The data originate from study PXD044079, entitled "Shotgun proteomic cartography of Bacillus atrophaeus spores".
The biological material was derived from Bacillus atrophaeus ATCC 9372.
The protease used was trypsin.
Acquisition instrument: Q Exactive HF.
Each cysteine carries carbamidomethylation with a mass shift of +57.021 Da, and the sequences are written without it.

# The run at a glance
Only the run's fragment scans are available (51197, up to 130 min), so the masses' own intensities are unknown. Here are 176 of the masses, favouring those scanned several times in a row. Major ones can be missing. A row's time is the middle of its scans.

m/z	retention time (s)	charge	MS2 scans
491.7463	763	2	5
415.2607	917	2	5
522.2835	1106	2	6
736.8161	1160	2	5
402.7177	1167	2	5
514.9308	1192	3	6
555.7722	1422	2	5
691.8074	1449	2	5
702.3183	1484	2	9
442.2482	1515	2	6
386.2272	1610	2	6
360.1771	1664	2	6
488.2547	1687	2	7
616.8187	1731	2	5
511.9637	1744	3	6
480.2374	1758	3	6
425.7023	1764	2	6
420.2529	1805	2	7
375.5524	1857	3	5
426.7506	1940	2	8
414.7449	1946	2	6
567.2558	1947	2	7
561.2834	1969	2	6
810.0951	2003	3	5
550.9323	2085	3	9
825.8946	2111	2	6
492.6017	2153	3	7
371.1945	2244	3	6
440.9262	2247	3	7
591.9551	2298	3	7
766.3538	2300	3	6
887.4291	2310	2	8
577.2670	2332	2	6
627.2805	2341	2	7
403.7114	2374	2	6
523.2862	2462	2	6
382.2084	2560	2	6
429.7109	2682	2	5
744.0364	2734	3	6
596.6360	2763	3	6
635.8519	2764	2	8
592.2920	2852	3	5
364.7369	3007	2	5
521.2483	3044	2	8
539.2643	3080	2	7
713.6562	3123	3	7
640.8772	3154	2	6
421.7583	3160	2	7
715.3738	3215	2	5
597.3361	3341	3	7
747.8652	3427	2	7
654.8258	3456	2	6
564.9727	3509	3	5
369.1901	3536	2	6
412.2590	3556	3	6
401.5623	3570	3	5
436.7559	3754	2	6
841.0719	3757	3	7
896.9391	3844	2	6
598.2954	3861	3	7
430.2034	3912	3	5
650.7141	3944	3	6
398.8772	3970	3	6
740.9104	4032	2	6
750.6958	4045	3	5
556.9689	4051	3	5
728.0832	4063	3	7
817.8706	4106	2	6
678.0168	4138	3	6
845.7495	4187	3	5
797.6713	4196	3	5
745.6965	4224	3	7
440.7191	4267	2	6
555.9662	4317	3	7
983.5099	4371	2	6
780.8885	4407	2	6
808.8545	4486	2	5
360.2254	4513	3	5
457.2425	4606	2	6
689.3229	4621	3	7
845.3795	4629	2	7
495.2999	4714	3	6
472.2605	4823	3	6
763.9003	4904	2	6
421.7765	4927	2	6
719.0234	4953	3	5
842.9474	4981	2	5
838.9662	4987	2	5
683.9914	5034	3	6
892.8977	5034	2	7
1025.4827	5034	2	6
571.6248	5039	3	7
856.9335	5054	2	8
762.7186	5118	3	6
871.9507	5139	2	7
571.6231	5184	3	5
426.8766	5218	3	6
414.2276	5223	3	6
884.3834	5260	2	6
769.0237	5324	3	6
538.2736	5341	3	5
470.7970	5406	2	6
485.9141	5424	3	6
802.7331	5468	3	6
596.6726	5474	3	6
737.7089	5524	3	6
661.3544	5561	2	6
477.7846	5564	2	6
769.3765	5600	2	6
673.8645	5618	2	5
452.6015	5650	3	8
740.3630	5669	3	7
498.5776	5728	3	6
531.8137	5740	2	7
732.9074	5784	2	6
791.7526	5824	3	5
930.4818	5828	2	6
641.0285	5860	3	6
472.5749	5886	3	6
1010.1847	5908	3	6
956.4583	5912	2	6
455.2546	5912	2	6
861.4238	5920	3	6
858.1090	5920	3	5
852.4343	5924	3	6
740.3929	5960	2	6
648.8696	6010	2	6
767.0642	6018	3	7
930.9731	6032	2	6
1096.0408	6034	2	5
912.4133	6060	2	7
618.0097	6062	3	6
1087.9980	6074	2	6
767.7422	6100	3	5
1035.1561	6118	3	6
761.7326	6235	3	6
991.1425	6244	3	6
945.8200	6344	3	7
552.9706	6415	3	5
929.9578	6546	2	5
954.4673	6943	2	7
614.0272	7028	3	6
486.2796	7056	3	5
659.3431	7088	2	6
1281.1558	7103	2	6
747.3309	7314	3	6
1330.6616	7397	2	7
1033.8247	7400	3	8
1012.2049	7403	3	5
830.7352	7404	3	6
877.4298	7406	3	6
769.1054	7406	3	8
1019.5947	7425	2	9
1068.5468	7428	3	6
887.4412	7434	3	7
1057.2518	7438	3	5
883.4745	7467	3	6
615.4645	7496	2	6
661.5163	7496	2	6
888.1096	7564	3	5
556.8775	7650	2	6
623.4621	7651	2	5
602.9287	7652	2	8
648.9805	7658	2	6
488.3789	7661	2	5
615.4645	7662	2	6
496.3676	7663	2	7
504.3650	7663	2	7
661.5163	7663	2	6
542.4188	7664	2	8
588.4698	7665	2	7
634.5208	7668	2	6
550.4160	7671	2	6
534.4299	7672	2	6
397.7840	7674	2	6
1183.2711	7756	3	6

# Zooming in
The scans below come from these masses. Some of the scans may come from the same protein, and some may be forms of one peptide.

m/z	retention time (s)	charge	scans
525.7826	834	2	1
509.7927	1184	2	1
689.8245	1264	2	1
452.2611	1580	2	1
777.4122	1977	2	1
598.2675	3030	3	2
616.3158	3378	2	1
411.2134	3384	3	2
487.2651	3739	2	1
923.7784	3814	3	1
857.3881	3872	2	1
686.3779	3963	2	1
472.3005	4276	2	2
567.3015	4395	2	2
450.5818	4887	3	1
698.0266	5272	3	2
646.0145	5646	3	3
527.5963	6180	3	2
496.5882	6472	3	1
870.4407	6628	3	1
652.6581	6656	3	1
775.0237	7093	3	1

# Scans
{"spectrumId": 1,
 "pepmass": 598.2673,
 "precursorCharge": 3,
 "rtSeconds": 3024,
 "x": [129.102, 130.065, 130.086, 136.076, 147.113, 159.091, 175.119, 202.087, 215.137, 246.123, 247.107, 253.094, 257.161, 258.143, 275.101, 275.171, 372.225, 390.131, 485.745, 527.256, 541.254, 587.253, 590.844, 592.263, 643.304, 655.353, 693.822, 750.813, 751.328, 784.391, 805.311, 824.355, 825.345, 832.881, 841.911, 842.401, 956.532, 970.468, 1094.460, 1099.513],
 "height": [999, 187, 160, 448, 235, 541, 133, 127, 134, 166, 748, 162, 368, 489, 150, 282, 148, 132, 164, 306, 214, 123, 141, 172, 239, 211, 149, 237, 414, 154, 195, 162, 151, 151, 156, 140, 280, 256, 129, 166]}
Proposed sequence: QYDTWEWEKHDQK
Certainty: 99%
Source protein: Ribonuclease (BATR1942_07150, A0ABM5LWV3)
Labelled peaks: 147.113 is y1, 275.171 is y2, 527.256 is y4, 655.353 is y5, 784.391 is y6, 970.468 is y7, 485.745 is y7^2, 1099.513 is y8, 643.304 is y9^2, 693.822 is y10^2, 751.328 is y11^2, 832.881 is y12^2, 129.102 is y1-18, 130.086 is y1-17, 257.161 is y2-18, 258.143 is y2-17, 541.254 is y8-18^2, 824.355 is y12-17^2, 275.101 is b2-17, 390.131 is b3-17, 805.311 is b6-18, 750.813 is b11-18^2, 592.263 is precursor-18^3, 253.094 is int HD, 136.076 is immonium Y, 159.091 is immonium W

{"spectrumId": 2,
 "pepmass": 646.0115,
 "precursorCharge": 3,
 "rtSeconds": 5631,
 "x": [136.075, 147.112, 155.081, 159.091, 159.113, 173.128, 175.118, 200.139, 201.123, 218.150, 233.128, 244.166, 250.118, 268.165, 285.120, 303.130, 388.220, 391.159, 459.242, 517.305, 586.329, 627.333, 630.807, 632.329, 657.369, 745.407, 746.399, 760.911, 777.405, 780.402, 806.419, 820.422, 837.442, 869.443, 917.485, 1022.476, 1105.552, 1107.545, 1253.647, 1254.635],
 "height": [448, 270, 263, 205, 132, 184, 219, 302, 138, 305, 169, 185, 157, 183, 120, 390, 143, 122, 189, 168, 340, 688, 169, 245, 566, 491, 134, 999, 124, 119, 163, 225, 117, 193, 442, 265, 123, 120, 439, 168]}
Proposed sequence: TSNIPGIPEHIKEMLEK
Certainty: 90%
Source protein: Septation ring formation regulator EzrA (ezrA, A0ABN3ZBP9)
Labelled peaks: 147.112 is y1, 777.405 is y6, 1253.647 is y10, 627.333 is y10^2, 760.911 is y13^2, 303.130 is b3, 285.120 is b3-18, 268.165 is int IPG
Likely co-fragmented peptide: KMQMIFQDPYASLNPR, charge 3, m/z 646.99; its peaks: 175.118 is y1, 586.329 is y5, 657.369 is y6, 917.485 is y8, 1022.476 is b8

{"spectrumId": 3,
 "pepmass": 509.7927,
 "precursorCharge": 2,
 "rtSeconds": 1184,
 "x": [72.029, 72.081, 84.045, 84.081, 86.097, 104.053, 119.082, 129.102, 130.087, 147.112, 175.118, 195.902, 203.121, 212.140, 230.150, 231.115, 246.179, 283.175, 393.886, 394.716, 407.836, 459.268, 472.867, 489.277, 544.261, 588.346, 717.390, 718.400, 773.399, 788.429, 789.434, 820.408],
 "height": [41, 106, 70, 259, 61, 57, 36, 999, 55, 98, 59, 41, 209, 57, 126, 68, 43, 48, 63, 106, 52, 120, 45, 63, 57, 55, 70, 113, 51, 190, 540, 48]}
Proposed sequence: TKAETELVK
Certainty: 99%
Source protein: Septation ring formation regulator EzrA (ezrA, A0ABN3ZBP9)
Labelled peaks: 147.112 is y1, 246.179 is y2, 718.400 is y6, 789.434 is y7, 459.268 is y8^2, 230.150 is b2, 773.399 is b7, 129.102 is y1-18, 130.087 is y1-17, 212.140 is b2-18, 283.175 is b3-18, 72.081 is immonium V, 84.045 is immonium E-18, 84.081 is immonium K-17, 86.097 is immonium L/I
Likely co-fragmented peptide: MVAEVGKER, charge 2, m/z 509.77; its peaks: 175.118 is y1, 231.115 is b2, 489.277 is y4, 588.346 is y5, 717.390 is y6, 788.429 is y7

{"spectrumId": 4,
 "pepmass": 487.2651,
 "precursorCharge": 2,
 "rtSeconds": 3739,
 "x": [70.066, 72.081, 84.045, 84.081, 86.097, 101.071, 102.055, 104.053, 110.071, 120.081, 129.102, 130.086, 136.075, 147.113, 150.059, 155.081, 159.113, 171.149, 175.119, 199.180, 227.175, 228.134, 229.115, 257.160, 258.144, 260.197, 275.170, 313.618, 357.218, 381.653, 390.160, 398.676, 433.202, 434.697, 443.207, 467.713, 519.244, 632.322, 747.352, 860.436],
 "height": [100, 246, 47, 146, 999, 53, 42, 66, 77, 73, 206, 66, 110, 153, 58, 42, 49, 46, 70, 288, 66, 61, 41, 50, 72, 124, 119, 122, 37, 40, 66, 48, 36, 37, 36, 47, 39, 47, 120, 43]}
Proposed sequence: LLDLEDQK
Certainty: 99%
Source protein: Ribonuclease (BATR1942_07150, A0ABM5LWV3)
Labelled peaks: 147.113 is y1, 275.170 is y2, 519.244 is y4, 632.322 is y5, 747.352 is y6, 860.436 is y7, 227.175 is b2, 129.102 is y1-18, 130.086 is y1-17, 257.160 is y2-18, 258.144 is y2-17, 199.180 is a2, 84.045 is immonium E-18, 84.081 is immonium K-17, 86.097 is immonium L/I, 101.071 is immonium Q, 102.055 is immonium E

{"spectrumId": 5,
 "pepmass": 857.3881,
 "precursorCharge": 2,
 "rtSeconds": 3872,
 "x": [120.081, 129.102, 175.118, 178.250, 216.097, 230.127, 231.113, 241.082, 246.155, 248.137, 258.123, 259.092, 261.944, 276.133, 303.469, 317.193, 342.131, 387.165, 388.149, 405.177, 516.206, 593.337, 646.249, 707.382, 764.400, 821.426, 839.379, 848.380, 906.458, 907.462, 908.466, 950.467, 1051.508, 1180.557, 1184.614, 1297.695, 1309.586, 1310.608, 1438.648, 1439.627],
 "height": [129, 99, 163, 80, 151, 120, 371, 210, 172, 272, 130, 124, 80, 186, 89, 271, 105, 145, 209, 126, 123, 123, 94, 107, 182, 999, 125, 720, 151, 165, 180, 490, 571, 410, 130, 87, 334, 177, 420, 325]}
Proposed sequence: QFEEETEGGNYIAAR
Certainty: 99%
Source protein: Septation ring formation regulator EzrA (ezrA, A0ABN3ZBP9)
Labelled peaks: 175.118 is y1, 246.155 is y2, 317.193 is y3, 593.337 is y5, 707.382 is y6, 764.400 is y7, 821.426 is y8, 950.467 is y9, 1051.508 is y10, 1180.557 is y11, 1309.586 is y12, 1438.648 is y13, 276.133 is b2, 405.177 is b3, 258.123 is b2-18, 387.165 is b3-18, 388.149 is b3-17, 516.206 is b4-18, 248.137 is a2, 848.380 is precursor-18^2, 241.082 is int EE-18, 259.092 is int EE, 120.081 is immonium F

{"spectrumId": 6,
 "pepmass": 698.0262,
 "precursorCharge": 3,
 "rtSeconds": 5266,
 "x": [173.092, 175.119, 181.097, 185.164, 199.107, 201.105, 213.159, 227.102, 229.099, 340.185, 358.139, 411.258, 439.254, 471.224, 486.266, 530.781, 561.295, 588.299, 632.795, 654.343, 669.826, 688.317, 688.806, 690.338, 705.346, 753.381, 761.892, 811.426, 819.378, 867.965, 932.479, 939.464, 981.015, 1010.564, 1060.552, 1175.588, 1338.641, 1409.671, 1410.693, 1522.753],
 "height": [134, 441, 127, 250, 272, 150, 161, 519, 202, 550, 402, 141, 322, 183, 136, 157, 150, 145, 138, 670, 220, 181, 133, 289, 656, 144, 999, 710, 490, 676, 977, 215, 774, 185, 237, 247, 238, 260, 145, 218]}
Proposed sequence: MPELVIAYDKLEEEKER
Certainty: 99%
Source protein: Septation ring formation regulator EzrA (ezrA, A0ABN3ZBP9)
Labelled peaks: 175.119 is y1, 561.295 is y4, 690.338 is y5, 819.378 is y6, 932.479 is y7, 1060.552 is y8, 530.781 is y8^2, 1175.588 is y9, 588.299 is y9^2, 1338.641 is y10, 669.826 is y10^2, 1409.671 is y11, 705.346 is y11^2, 1522.753 is y12, 761.892 is y12^2, 811.426 is y13^2, 867.965 is y14^2, 981.015 is y16^2, 654.343 is y16^3, 229.099 is b2, 358.139 is b3, 471.224 is b4, 753.381 is y12-17^2, 201.105 is a2, 185.164 is int LV-28, 199.107 is int PE-28, 213.159 is int LV, 227.102 is int PE, 340.185 is int PEL, 439.254 is int PELV

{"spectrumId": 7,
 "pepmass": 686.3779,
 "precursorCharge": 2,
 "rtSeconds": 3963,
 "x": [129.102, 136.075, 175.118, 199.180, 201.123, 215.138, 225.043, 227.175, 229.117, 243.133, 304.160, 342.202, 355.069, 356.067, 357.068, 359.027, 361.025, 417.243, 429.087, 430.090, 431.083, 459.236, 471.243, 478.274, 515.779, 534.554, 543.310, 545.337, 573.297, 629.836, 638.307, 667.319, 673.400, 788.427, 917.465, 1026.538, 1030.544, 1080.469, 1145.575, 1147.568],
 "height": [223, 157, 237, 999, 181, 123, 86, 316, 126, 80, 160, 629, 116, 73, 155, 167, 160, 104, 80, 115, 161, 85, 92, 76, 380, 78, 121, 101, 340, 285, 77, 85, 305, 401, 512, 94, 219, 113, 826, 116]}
Relative to scan 4, the neutral mass is about 398.23 Da heavier. Shared peaks include that scan's b2. Moved by the same mass: that scan's y1 to 545.337 (y4 here), y2 to 673.400 (y5 here), y4 to 917.465 (y7 here), y5 to 1030.544 (y8 here), y6 to 1145.575 (y9 here).
Proposed sequence: LLDLEDQKIER
Certainty: 99%
Source protein: Ribonuclease (BATR1942_07150, A0ABM5LWV3)
Labelled peaks: 175.118 is y1, 304.160 is y2, 417.243 is y3, 545.337 is y4, 673.400 is y5, 788.427 is y6, 917.465 is y7, 459.236 is y7^2, 1030.544 is y8, 515.779 is y8^2, 1145.575 is y9, 573.297 is y9^2, 629.836 is y10^2, 227.175 is b2, 342.202 is b3, 199.180 is a2, 201.123 is int LD-28, 215.138 is int LE-28, 229.117 is int LD, 243.133 is int LE, 471.243 is int LDLE

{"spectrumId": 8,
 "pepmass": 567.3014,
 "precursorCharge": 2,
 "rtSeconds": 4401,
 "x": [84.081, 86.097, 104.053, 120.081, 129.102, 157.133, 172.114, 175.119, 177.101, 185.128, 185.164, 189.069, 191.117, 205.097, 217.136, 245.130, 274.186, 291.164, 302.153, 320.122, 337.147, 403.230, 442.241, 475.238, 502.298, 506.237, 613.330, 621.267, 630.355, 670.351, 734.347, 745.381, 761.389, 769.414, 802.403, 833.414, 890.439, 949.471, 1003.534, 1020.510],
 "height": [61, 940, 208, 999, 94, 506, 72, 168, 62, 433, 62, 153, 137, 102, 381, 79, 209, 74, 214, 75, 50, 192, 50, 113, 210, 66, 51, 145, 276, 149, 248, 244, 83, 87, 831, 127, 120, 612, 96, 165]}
Proposed sequence: LAFGDQVEVR
Certainty: 99%
Source protein: Ribonuclease (BATR1942_07150, A0ABM5LWV3)
Labelled peaks: 175.119 is y1, 274.186 is y2, 403.230 is y3, 502.298 is y4, 630.355 is y5, 745.381 is y6, 802.403 is y7, 949.471 is y8, 475.238 is y8^2, 1020.510 is y9, 185.128 is b2, 613.330 is y5-17, 157.133 is a2, 177.101 is int FG-28, 205.097 is int FG, 320.122 is int FGD, 86.097 is immonium L/I, 120.081 is immonium F

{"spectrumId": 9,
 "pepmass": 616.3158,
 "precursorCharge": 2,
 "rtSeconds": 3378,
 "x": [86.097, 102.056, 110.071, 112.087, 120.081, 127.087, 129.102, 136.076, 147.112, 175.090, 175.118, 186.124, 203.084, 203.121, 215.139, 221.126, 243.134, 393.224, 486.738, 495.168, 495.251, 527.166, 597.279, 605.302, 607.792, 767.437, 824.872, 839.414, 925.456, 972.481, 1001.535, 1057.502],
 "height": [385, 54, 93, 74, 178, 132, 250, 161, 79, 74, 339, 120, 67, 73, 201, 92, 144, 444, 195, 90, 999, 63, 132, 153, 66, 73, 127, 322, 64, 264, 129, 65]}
Proposed sequence: IEPMRPDAFR
Certainty: 90%
Source protein: Ribonuclease (BATR1942_07150, A0ABM5LWV3)
Labelled peaks: 175.118 is y1, 393.224 is y3, 605.302 is y5, 495.251 is y8^2, 243.134 is b2, 839.414 is b7, 1057.502 is b9, 486.738 is y8-17^2, 215.139 is a2, 597.279 is int PMRPD, 86.097 is immonium L/I, 102.056 is immonium E, 112.087 is immonium R-17, 120.081 is immonium F

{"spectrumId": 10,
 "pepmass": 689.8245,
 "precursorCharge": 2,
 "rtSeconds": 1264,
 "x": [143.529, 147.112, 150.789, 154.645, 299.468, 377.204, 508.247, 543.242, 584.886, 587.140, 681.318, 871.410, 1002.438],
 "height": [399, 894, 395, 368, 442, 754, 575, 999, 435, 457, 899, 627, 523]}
Proposed sequence: LRDGYHEMTEK
Certainty: 90%
Source protein: Septation ring formation regulator EzrA (ezrA, A0ABN3ZBP9)
Labelled peaks: 147.112 is y1, 377.204 is y3, 508.247 is y4, 871.410 is b7, 1002.438 is b8, 543.242 is b9-18^2, 681.318 is precursor-17^2

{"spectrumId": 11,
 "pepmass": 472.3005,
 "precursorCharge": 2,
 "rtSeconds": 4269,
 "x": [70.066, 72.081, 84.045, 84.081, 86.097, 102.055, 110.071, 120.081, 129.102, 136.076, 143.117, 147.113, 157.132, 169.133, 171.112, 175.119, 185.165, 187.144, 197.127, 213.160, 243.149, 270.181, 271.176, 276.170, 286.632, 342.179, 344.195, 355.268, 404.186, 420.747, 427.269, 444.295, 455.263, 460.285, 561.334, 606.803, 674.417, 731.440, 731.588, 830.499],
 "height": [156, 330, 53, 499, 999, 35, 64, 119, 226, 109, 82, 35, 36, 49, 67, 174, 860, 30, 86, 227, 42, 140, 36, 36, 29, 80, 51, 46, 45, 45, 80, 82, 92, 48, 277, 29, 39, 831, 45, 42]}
Proposed sequence: LVGITTAIR
Certainty: 99%
Source protein: DGQHR domain-containing protein (BATR1942_07685, A0ABN3ZAB1)
Labelled peaks: 175.119 is y1, 460.285 is y4, 561.334 is y5, 674.417 is y6, 731.440 is y7, 830.499 is y8, 213.160 is b2, 270.181 is b3, 271.176 is y2-17, 185.165 is a2, 143.117 is int GI-28, 171.112 is int GI, 72.081 is immonium V, 86.097 is immonium L/I

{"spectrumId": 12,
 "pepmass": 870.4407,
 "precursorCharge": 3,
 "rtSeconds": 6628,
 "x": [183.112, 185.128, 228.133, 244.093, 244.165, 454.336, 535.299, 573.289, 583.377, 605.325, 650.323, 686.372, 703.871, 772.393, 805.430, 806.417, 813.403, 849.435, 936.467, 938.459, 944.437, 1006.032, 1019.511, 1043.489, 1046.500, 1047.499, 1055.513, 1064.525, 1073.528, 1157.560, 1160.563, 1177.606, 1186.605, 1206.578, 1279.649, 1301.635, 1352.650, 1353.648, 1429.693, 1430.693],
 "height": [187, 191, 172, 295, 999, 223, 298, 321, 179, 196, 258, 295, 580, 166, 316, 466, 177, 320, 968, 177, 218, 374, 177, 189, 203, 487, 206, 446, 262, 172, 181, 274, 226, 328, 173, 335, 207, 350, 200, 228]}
Proposed sequence: KVLLEQDCSLDQLQSYIDDVPK selected as M+3
Certainty: 98%
Source protein: Septation ring formation regulator EzrA (ezrA, A0ABN3ZBP9)
Labelled peaks: 244.165 is y2, 573.289 is y5, 686.372 is y6, 849.435 is y7, 936.467 is y8, 1064.525 is y9, 1177.606 is y10, 454.336 is b4, 583.377 is b5, 1073.528 is b9, 1186.605 is b10, 1301.635 is b11, 1429.693 is b12, 1046.500 is y9-18, 1047.499 is y9-17, 1160.563 is y10-17, 1055.513 is b9-18, 244.093 is int QD, 1430.693 is b12 13C

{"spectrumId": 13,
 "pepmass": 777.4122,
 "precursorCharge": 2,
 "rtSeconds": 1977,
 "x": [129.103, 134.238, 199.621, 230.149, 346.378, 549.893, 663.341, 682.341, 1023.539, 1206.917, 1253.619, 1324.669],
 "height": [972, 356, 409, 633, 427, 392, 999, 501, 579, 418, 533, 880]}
Relative to scan 3, the neutral mass is about 535.24 Da heavier. Shared peaks include scan 3's b2. Shifted by that mass: scan 3's y1 to 682.341 (y5 here), y6 to 1253.619 (y10 here), y7 to 1324.669 (y11 here).
Proposed sequence: TKAETELVKESYR
Certainty: 90%
Source protein: Septation ring formation regulator EzrA (ezrA, A0ABN3ZBP9)
Labelled peaks: 682.341 is y5, 1023.539 is y8, 1253.619 is y10, 1324.669 is y11, 230.149 is b2

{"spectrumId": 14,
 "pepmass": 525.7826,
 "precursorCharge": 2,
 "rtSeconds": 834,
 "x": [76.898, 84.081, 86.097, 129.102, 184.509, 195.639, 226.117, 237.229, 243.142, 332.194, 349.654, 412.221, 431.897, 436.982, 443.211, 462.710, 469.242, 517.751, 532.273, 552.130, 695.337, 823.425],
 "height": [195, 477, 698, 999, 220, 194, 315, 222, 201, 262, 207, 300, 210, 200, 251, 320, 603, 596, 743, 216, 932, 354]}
Proposed sequence: LNKYAEAGGK
Certainty: 99%
Source protein: Ribonuclease (BATR1942_07150, A0ABM5LWV3)
Labelled peaks: 332.194 is y4, 532.273 is y6, 695.337 is y7, 823.425 is y8, 412.221 is y8^2, 469.242 is y9^2, 129.102 is y1-18, 84.081 is immonium K-17, 86.097 is immonium L/I

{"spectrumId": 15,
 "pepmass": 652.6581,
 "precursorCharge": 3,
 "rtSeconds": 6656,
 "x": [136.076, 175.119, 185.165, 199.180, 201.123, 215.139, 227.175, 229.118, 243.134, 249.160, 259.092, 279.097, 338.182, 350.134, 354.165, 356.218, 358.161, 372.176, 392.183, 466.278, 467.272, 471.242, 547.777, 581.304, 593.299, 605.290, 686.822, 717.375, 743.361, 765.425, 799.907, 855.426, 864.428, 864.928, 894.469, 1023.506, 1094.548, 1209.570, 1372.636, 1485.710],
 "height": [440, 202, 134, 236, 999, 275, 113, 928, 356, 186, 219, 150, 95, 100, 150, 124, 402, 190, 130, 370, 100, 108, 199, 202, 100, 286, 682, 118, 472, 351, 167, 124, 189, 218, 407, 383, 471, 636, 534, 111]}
Proposed sequence: VEELLYDAEELADKYR
Certainty: 99%
Source protein: Septation ring formation regulator EzrA (ezrA, A0ABN3ZBP9)
Labelled peaks: 175.119 is y1, 338.182 is y2, 466.278 is y3, 581.304 is y4, 765.425 is y6, 894.469 is y7, 1023.506 is y8, 1094.548 is y9, 547.777 is y9^2, 1209.570 is y10, 605.290 is y10^2, 1372.636 is y11, 686.822 is y11^2, 1485.710 is y12, 743.361 is y12^2, 799.907 is y13^2, 864.428 is y14^2, 229.118 is b2, 358.161 is b3, 471.242 is b4, 855.426 is y14-18^2, 201.123 is a2, 199.180 is int LL-28, 215.139 is int EL-28, 227.175 is int LL, 243.134 is int EL, 259.092 is int EE, 279.097 is int YD, 350.134 is int YDA, 354.165 is int EEL-18, 356.218 is int ELL, 372.176 is int EEL, 392.183 is int LYD, 136.076 is immonium Y, 864.928 is y14^2 13C

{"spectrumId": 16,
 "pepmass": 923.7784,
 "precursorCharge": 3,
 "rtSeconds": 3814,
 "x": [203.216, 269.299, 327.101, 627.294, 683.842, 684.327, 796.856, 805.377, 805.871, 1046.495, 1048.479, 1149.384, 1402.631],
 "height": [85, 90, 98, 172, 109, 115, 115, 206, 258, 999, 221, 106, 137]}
Proposed sequence: AHHHIQETGNQLNEIPLNMEEASR selected as M+1
Certainty: 60%
Other contenders: something unlisted 40%
Source protein: Septation ring formation regulator EzrA (ezrA, A0ABN3ZBP9), if the peptide is right
Labelled peaks: 1046.495 is y9, 627.294 is b11^2, 683.842 is b12^2, 805.377 is b14^2, 796.856 is b14-17^2

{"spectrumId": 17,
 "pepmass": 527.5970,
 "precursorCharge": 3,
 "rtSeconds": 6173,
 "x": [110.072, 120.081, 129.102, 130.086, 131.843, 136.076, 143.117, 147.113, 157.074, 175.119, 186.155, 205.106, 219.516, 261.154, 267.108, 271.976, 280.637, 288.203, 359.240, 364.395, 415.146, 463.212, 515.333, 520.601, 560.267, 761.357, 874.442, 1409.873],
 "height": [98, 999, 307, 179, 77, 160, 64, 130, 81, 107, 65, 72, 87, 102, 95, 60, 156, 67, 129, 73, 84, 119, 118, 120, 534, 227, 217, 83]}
Proposed sequence: EHVTFFLFPSDNK
Certainty: 99%
Source protein: Ribonuclease (BATR1942_07150, A0ABM5LWV3)
Labelled peaks: 147.113 is y1, 261.154 is y2, 463.212 is y4, 560.267 is y5, 280.637 is y5^2, 267.108 is b2, 761.357 is b6, 874.442 is b7, 129.102 is y1-18, 130.086 is y1-17, 110.072 is immonium H, 120.081 is immonium F

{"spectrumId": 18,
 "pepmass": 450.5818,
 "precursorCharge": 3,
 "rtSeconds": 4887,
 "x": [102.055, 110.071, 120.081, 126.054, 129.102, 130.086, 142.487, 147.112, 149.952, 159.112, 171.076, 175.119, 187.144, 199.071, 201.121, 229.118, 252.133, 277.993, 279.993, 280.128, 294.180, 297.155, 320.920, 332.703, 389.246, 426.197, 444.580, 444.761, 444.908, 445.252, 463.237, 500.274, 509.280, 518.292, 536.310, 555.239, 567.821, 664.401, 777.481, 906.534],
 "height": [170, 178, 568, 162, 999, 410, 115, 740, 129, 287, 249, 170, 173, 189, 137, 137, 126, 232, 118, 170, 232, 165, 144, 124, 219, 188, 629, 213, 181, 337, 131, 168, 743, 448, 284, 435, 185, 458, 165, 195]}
Proposed sequence: QSVEEIKELFK
Certainty: 99%
Source protein: DGQHR domain-containing protein (BATR1942_07685, A0ABN3ZAB1)
Labelled peaks: 147.112 is y1, 294.180 is y2, 536.310 is y4, 664.401 is y5, 332.703 is y5^2, 777.481 is y6, 389.246 is y6^2, 906.534 is y7, 518.292 is y8^2, 567.821 is y9^2, 129.102 is y1-18, 130.086 is y1-17, 444.761 is y7-18^2, 445.252 is y7-17^2, 509.280 is y8-18^2, 199.071 is b2-17, 297.155 is b3-18, 426.197 is b4-18, 555.239 is b5-18, 463.237 is b8-18^2, 444.580 is precursor-18^3, 444.908 is precursor-17^3, 201.121 is int VE-28, 229.118 is int VE, 102.055 is immonium E, 120.081 is immonium F

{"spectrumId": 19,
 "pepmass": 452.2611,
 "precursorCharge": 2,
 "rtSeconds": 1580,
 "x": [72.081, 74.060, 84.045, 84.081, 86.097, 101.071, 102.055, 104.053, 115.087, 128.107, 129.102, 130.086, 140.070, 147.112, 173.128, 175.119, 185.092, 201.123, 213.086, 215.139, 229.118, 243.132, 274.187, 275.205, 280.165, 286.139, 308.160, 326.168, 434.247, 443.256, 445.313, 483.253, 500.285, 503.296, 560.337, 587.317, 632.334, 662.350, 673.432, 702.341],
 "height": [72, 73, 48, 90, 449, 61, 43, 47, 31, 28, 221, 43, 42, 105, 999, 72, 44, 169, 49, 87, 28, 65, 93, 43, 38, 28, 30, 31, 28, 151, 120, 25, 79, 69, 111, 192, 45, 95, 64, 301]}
Proposed sequence: ETLDGLKK
Certainty: 99%
Source protein: Septation ring formation regulator EzrA (ezrA, A0ABN3ZBP9)
Labelled peaks: 147.112 is y1, 275.205 is y2, 445.313 is y4, 560.337 is y5, 673.432 is y6, 129.102 is y1-18, 130.086 is y1-17, 213.086 is b2-18, 326.168 is b3-18, 102.055 is a1, 443.256 is precursor-18^2, 286.139 is int LDG, 74.060 is immonium T, 84.045 is immonium E-18, 84.081 is immonium K-17, 86.097 is immonium L/I

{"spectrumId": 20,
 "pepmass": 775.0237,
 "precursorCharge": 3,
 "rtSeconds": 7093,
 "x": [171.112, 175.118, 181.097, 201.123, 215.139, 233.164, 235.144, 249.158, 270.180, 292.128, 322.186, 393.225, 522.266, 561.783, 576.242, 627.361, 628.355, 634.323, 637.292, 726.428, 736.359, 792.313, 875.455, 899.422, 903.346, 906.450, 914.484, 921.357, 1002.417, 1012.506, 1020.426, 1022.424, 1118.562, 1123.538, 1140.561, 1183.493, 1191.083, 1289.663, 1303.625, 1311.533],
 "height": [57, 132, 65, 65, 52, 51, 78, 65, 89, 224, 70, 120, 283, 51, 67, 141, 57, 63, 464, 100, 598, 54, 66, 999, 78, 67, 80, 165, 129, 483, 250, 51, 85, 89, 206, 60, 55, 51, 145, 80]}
Proposed sequence: ASGCSLTDEVYQLYVDEAFR
Certainty: 99%
Source protein: Ribonuclease (BATR1942_07150, A0ABM5LWV3)
Labelled peaks: 175.118 is y1, 322.186 is y2, 393.225 is y3, 522.266 is y4, 637.292 is y5, 736.359 is y6, 899.422 is y7, 1012.506 is y8, 1140.561 is y9, 1303.625 is y10, 576.242 is b6, 792.313 is b8, 921.357 is b9, 1020.426 is b10, 1183.493 is b11, 1123.538 is y9-17, 561.783 is y9-18^2, 903.346 is b9-18, 1002.417 is b10-18, 201.123 is int SL, 215.139 is int LT, 292.128 is int YQ

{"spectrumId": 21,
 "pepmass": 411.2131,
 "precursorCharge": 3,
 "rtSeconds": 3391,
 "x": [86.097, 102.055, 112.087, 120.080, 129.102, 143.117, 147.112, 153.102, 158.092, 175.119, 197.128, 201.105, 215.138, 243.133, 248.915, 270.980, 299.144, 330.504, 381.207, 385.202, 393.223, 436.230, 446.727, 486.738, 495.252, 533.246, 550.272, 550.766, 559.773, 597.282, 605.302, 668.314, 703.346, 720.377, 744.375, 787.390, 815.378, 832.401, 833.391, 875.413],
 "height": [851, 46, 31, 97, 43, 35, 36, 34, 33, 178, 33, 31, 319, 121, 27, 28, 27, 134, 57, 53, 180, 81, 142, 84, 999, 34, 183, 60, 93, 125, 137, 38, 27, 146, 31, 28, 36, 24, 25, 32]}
Same neutral mass as scan 9, in a different charge state and at about the same time. The peaks in common include that scan's b2, y1, y3, y5 and y8^2.
Proposed sequence: IEPMRPDAFR
Certainty: 99%
Source protein: Ribonuclease (BATR1942_07150, A0ABM5LWV3)
Labelled peaks: 175.119 is y1, 393.223 is y3, 605.302 is y5, 381.207 is y6^2, 446.727 is y7^2, 495.252 is y8^2, 330.504 is y8^3, 559.773 is y9^2, 243.133 is b2, 158.092 is y1-17, 744.375 is y6-17, 875.413 is y7-17, 486.738 is y8-17^2, 550.766 is y9-18^2, 215.138 is a2, 385.202 is int PMR, 597.282 is int PMRPD, 668.314 is int PMRPDA, 86.097 is immonium L/I, 102.055 is immonium E, 112.087 is immonium R-17, 120.080 is immonium F

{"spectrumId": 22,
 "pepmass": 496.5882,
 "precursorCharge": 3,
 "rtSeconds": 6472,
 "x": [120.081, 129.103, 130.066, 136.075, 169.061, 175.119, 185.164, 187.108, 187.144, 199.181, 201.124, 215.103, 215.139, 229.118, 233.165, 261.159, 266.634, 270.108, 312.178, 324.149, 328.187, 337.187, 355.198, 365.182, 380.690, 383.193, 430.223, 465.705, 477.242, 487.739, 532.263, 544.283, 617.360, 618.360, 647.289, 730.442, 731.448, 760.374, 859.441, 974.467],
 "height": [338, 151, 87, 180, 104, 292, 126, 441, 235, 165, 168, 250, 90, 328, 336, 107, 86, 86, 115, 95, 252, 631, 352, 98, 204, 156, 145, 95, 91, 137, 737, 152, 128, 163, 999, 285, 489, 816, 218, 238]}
Proposed sequence: EGTILDVLDGYHR
Certainty: 99%
Source protein: DGQHR domain-containing protein (BATR1942_07685, A0ABN3ZAB1)
Labelled peaks: 175.119 is y1, 312.178 is y2, 532.263 is y4, 266.634 is y4^2, 647.289 is y5, 324.149 is y5^2, 760.374 is y6, 380.690 is y6^2, 859.441 is y7, 430.223 is y7^2, 974.467 is y8, 487.739 is y8^2, 544.283 is y9^2, 169.061 is b2-18, 270.108 is b3-18, 383.193 is b4-18, 187.108 is int DV-28, 187.144 is int TI-28, 201.124 is int LD-28, 215.103 is int DV, 215.139 is int TI, 229.118 is int LD, 328.187 is int LDV, 136.075 is immonium Y

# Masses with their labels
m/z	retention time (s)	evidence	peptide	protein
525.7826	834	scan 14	LNKYAEAGGK	Ribonuclease (A0ABM5LWV3)
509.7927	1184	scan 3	TKAETELVK	ezrA
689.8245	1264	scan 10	LRDGYHEMTEK	ezrA
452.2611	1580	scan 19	ETLDGLKK	ezrA
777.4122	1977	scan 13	TKAETELVKESYR	ezrA
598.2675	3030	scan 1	QYDTWEWEKHDQK	Ribonuclease (A0ABM5LWV3)
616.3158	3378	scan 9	IEPMRPDAFR	Ribonuclease (A0ABM5LWV3)
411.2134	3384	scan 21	IEPMRPDAFR	Ribonuclease (A0ABM5LWV3)
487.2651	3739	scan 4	LLDLEDQK	Ribonuclease (A0ABM5LWV3)
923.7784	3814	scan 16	AHHHIQETGNQLNEIPLNMEEASR selected as M+1 (uncertain)	ezrA, if the peptide is right
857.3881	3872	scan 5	QFEEETEGGNYIAAR	ezrA
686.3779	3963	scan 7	LLDLEDQKIER	Ribonuclease (A0ABM5LWV3)
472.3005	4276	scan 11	LVGITTAIR	DGQHR domain-containing protein (A0ABN3ZAB1)
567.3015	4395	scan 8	LAFGDQVEVR	Ribonuclease (A0ABM5LWV3)
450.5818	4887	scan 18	QSVEEIKELFK	DGQHR domain-containing protein (A0ABN3ZAB1)
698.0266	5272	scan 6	MPELVIAYDKLEEEKER	ezrA
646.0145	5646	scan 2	TSNIPGIPEHIKEMLEK	ezrA
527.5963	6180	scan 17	EHVTFFLFPSDNK	Ribonuclease (A0ABM5LWV3)
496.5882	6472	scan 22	EGTILDVLDGYHR	DGQHR domain-containing protein (A0ABN3ZAB1)
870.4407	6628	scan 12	KVLLEQDCSLDQLQSYIDDVPK selected as M+3	ezrA
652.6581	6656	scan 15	VEELLYDAEELADKYR	ezrA
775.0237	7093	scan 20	ASGCSLTDEVYQLYVDEAFR	Ribonuclease (A0ABM5LWV3)

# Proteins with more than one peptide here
- Scans 1, 4, 7, 8, 9, 14, 17, 20 and 21: 8 peptides of Ribonuclease (BATR1942_07150, A0ABM5LWV3). These scans cover residues 21-30, 72-81, 143-155, 195-205, 286-315 and 333-345 of its 399 residues.
- Scans 2, 3, 5, 6, 10, 12, 13, 15 and 19: 9 peptides of Septation ring formation regulator EzrA (ezrA, A0ABN3ZBP9). These scans cover residues 82-97, 181-217, 233-243, 311-340, 417-424 and 435-451 of its 567 residues. Scan 16 may belong here too.
- Scans 11, 18 and 22: 3 peptides of DGQHR domain-containing protein (BATR1942_07685, A0ABN3ZAB1). These scans cover residues 174-184 and 221-242 of its 463 residues.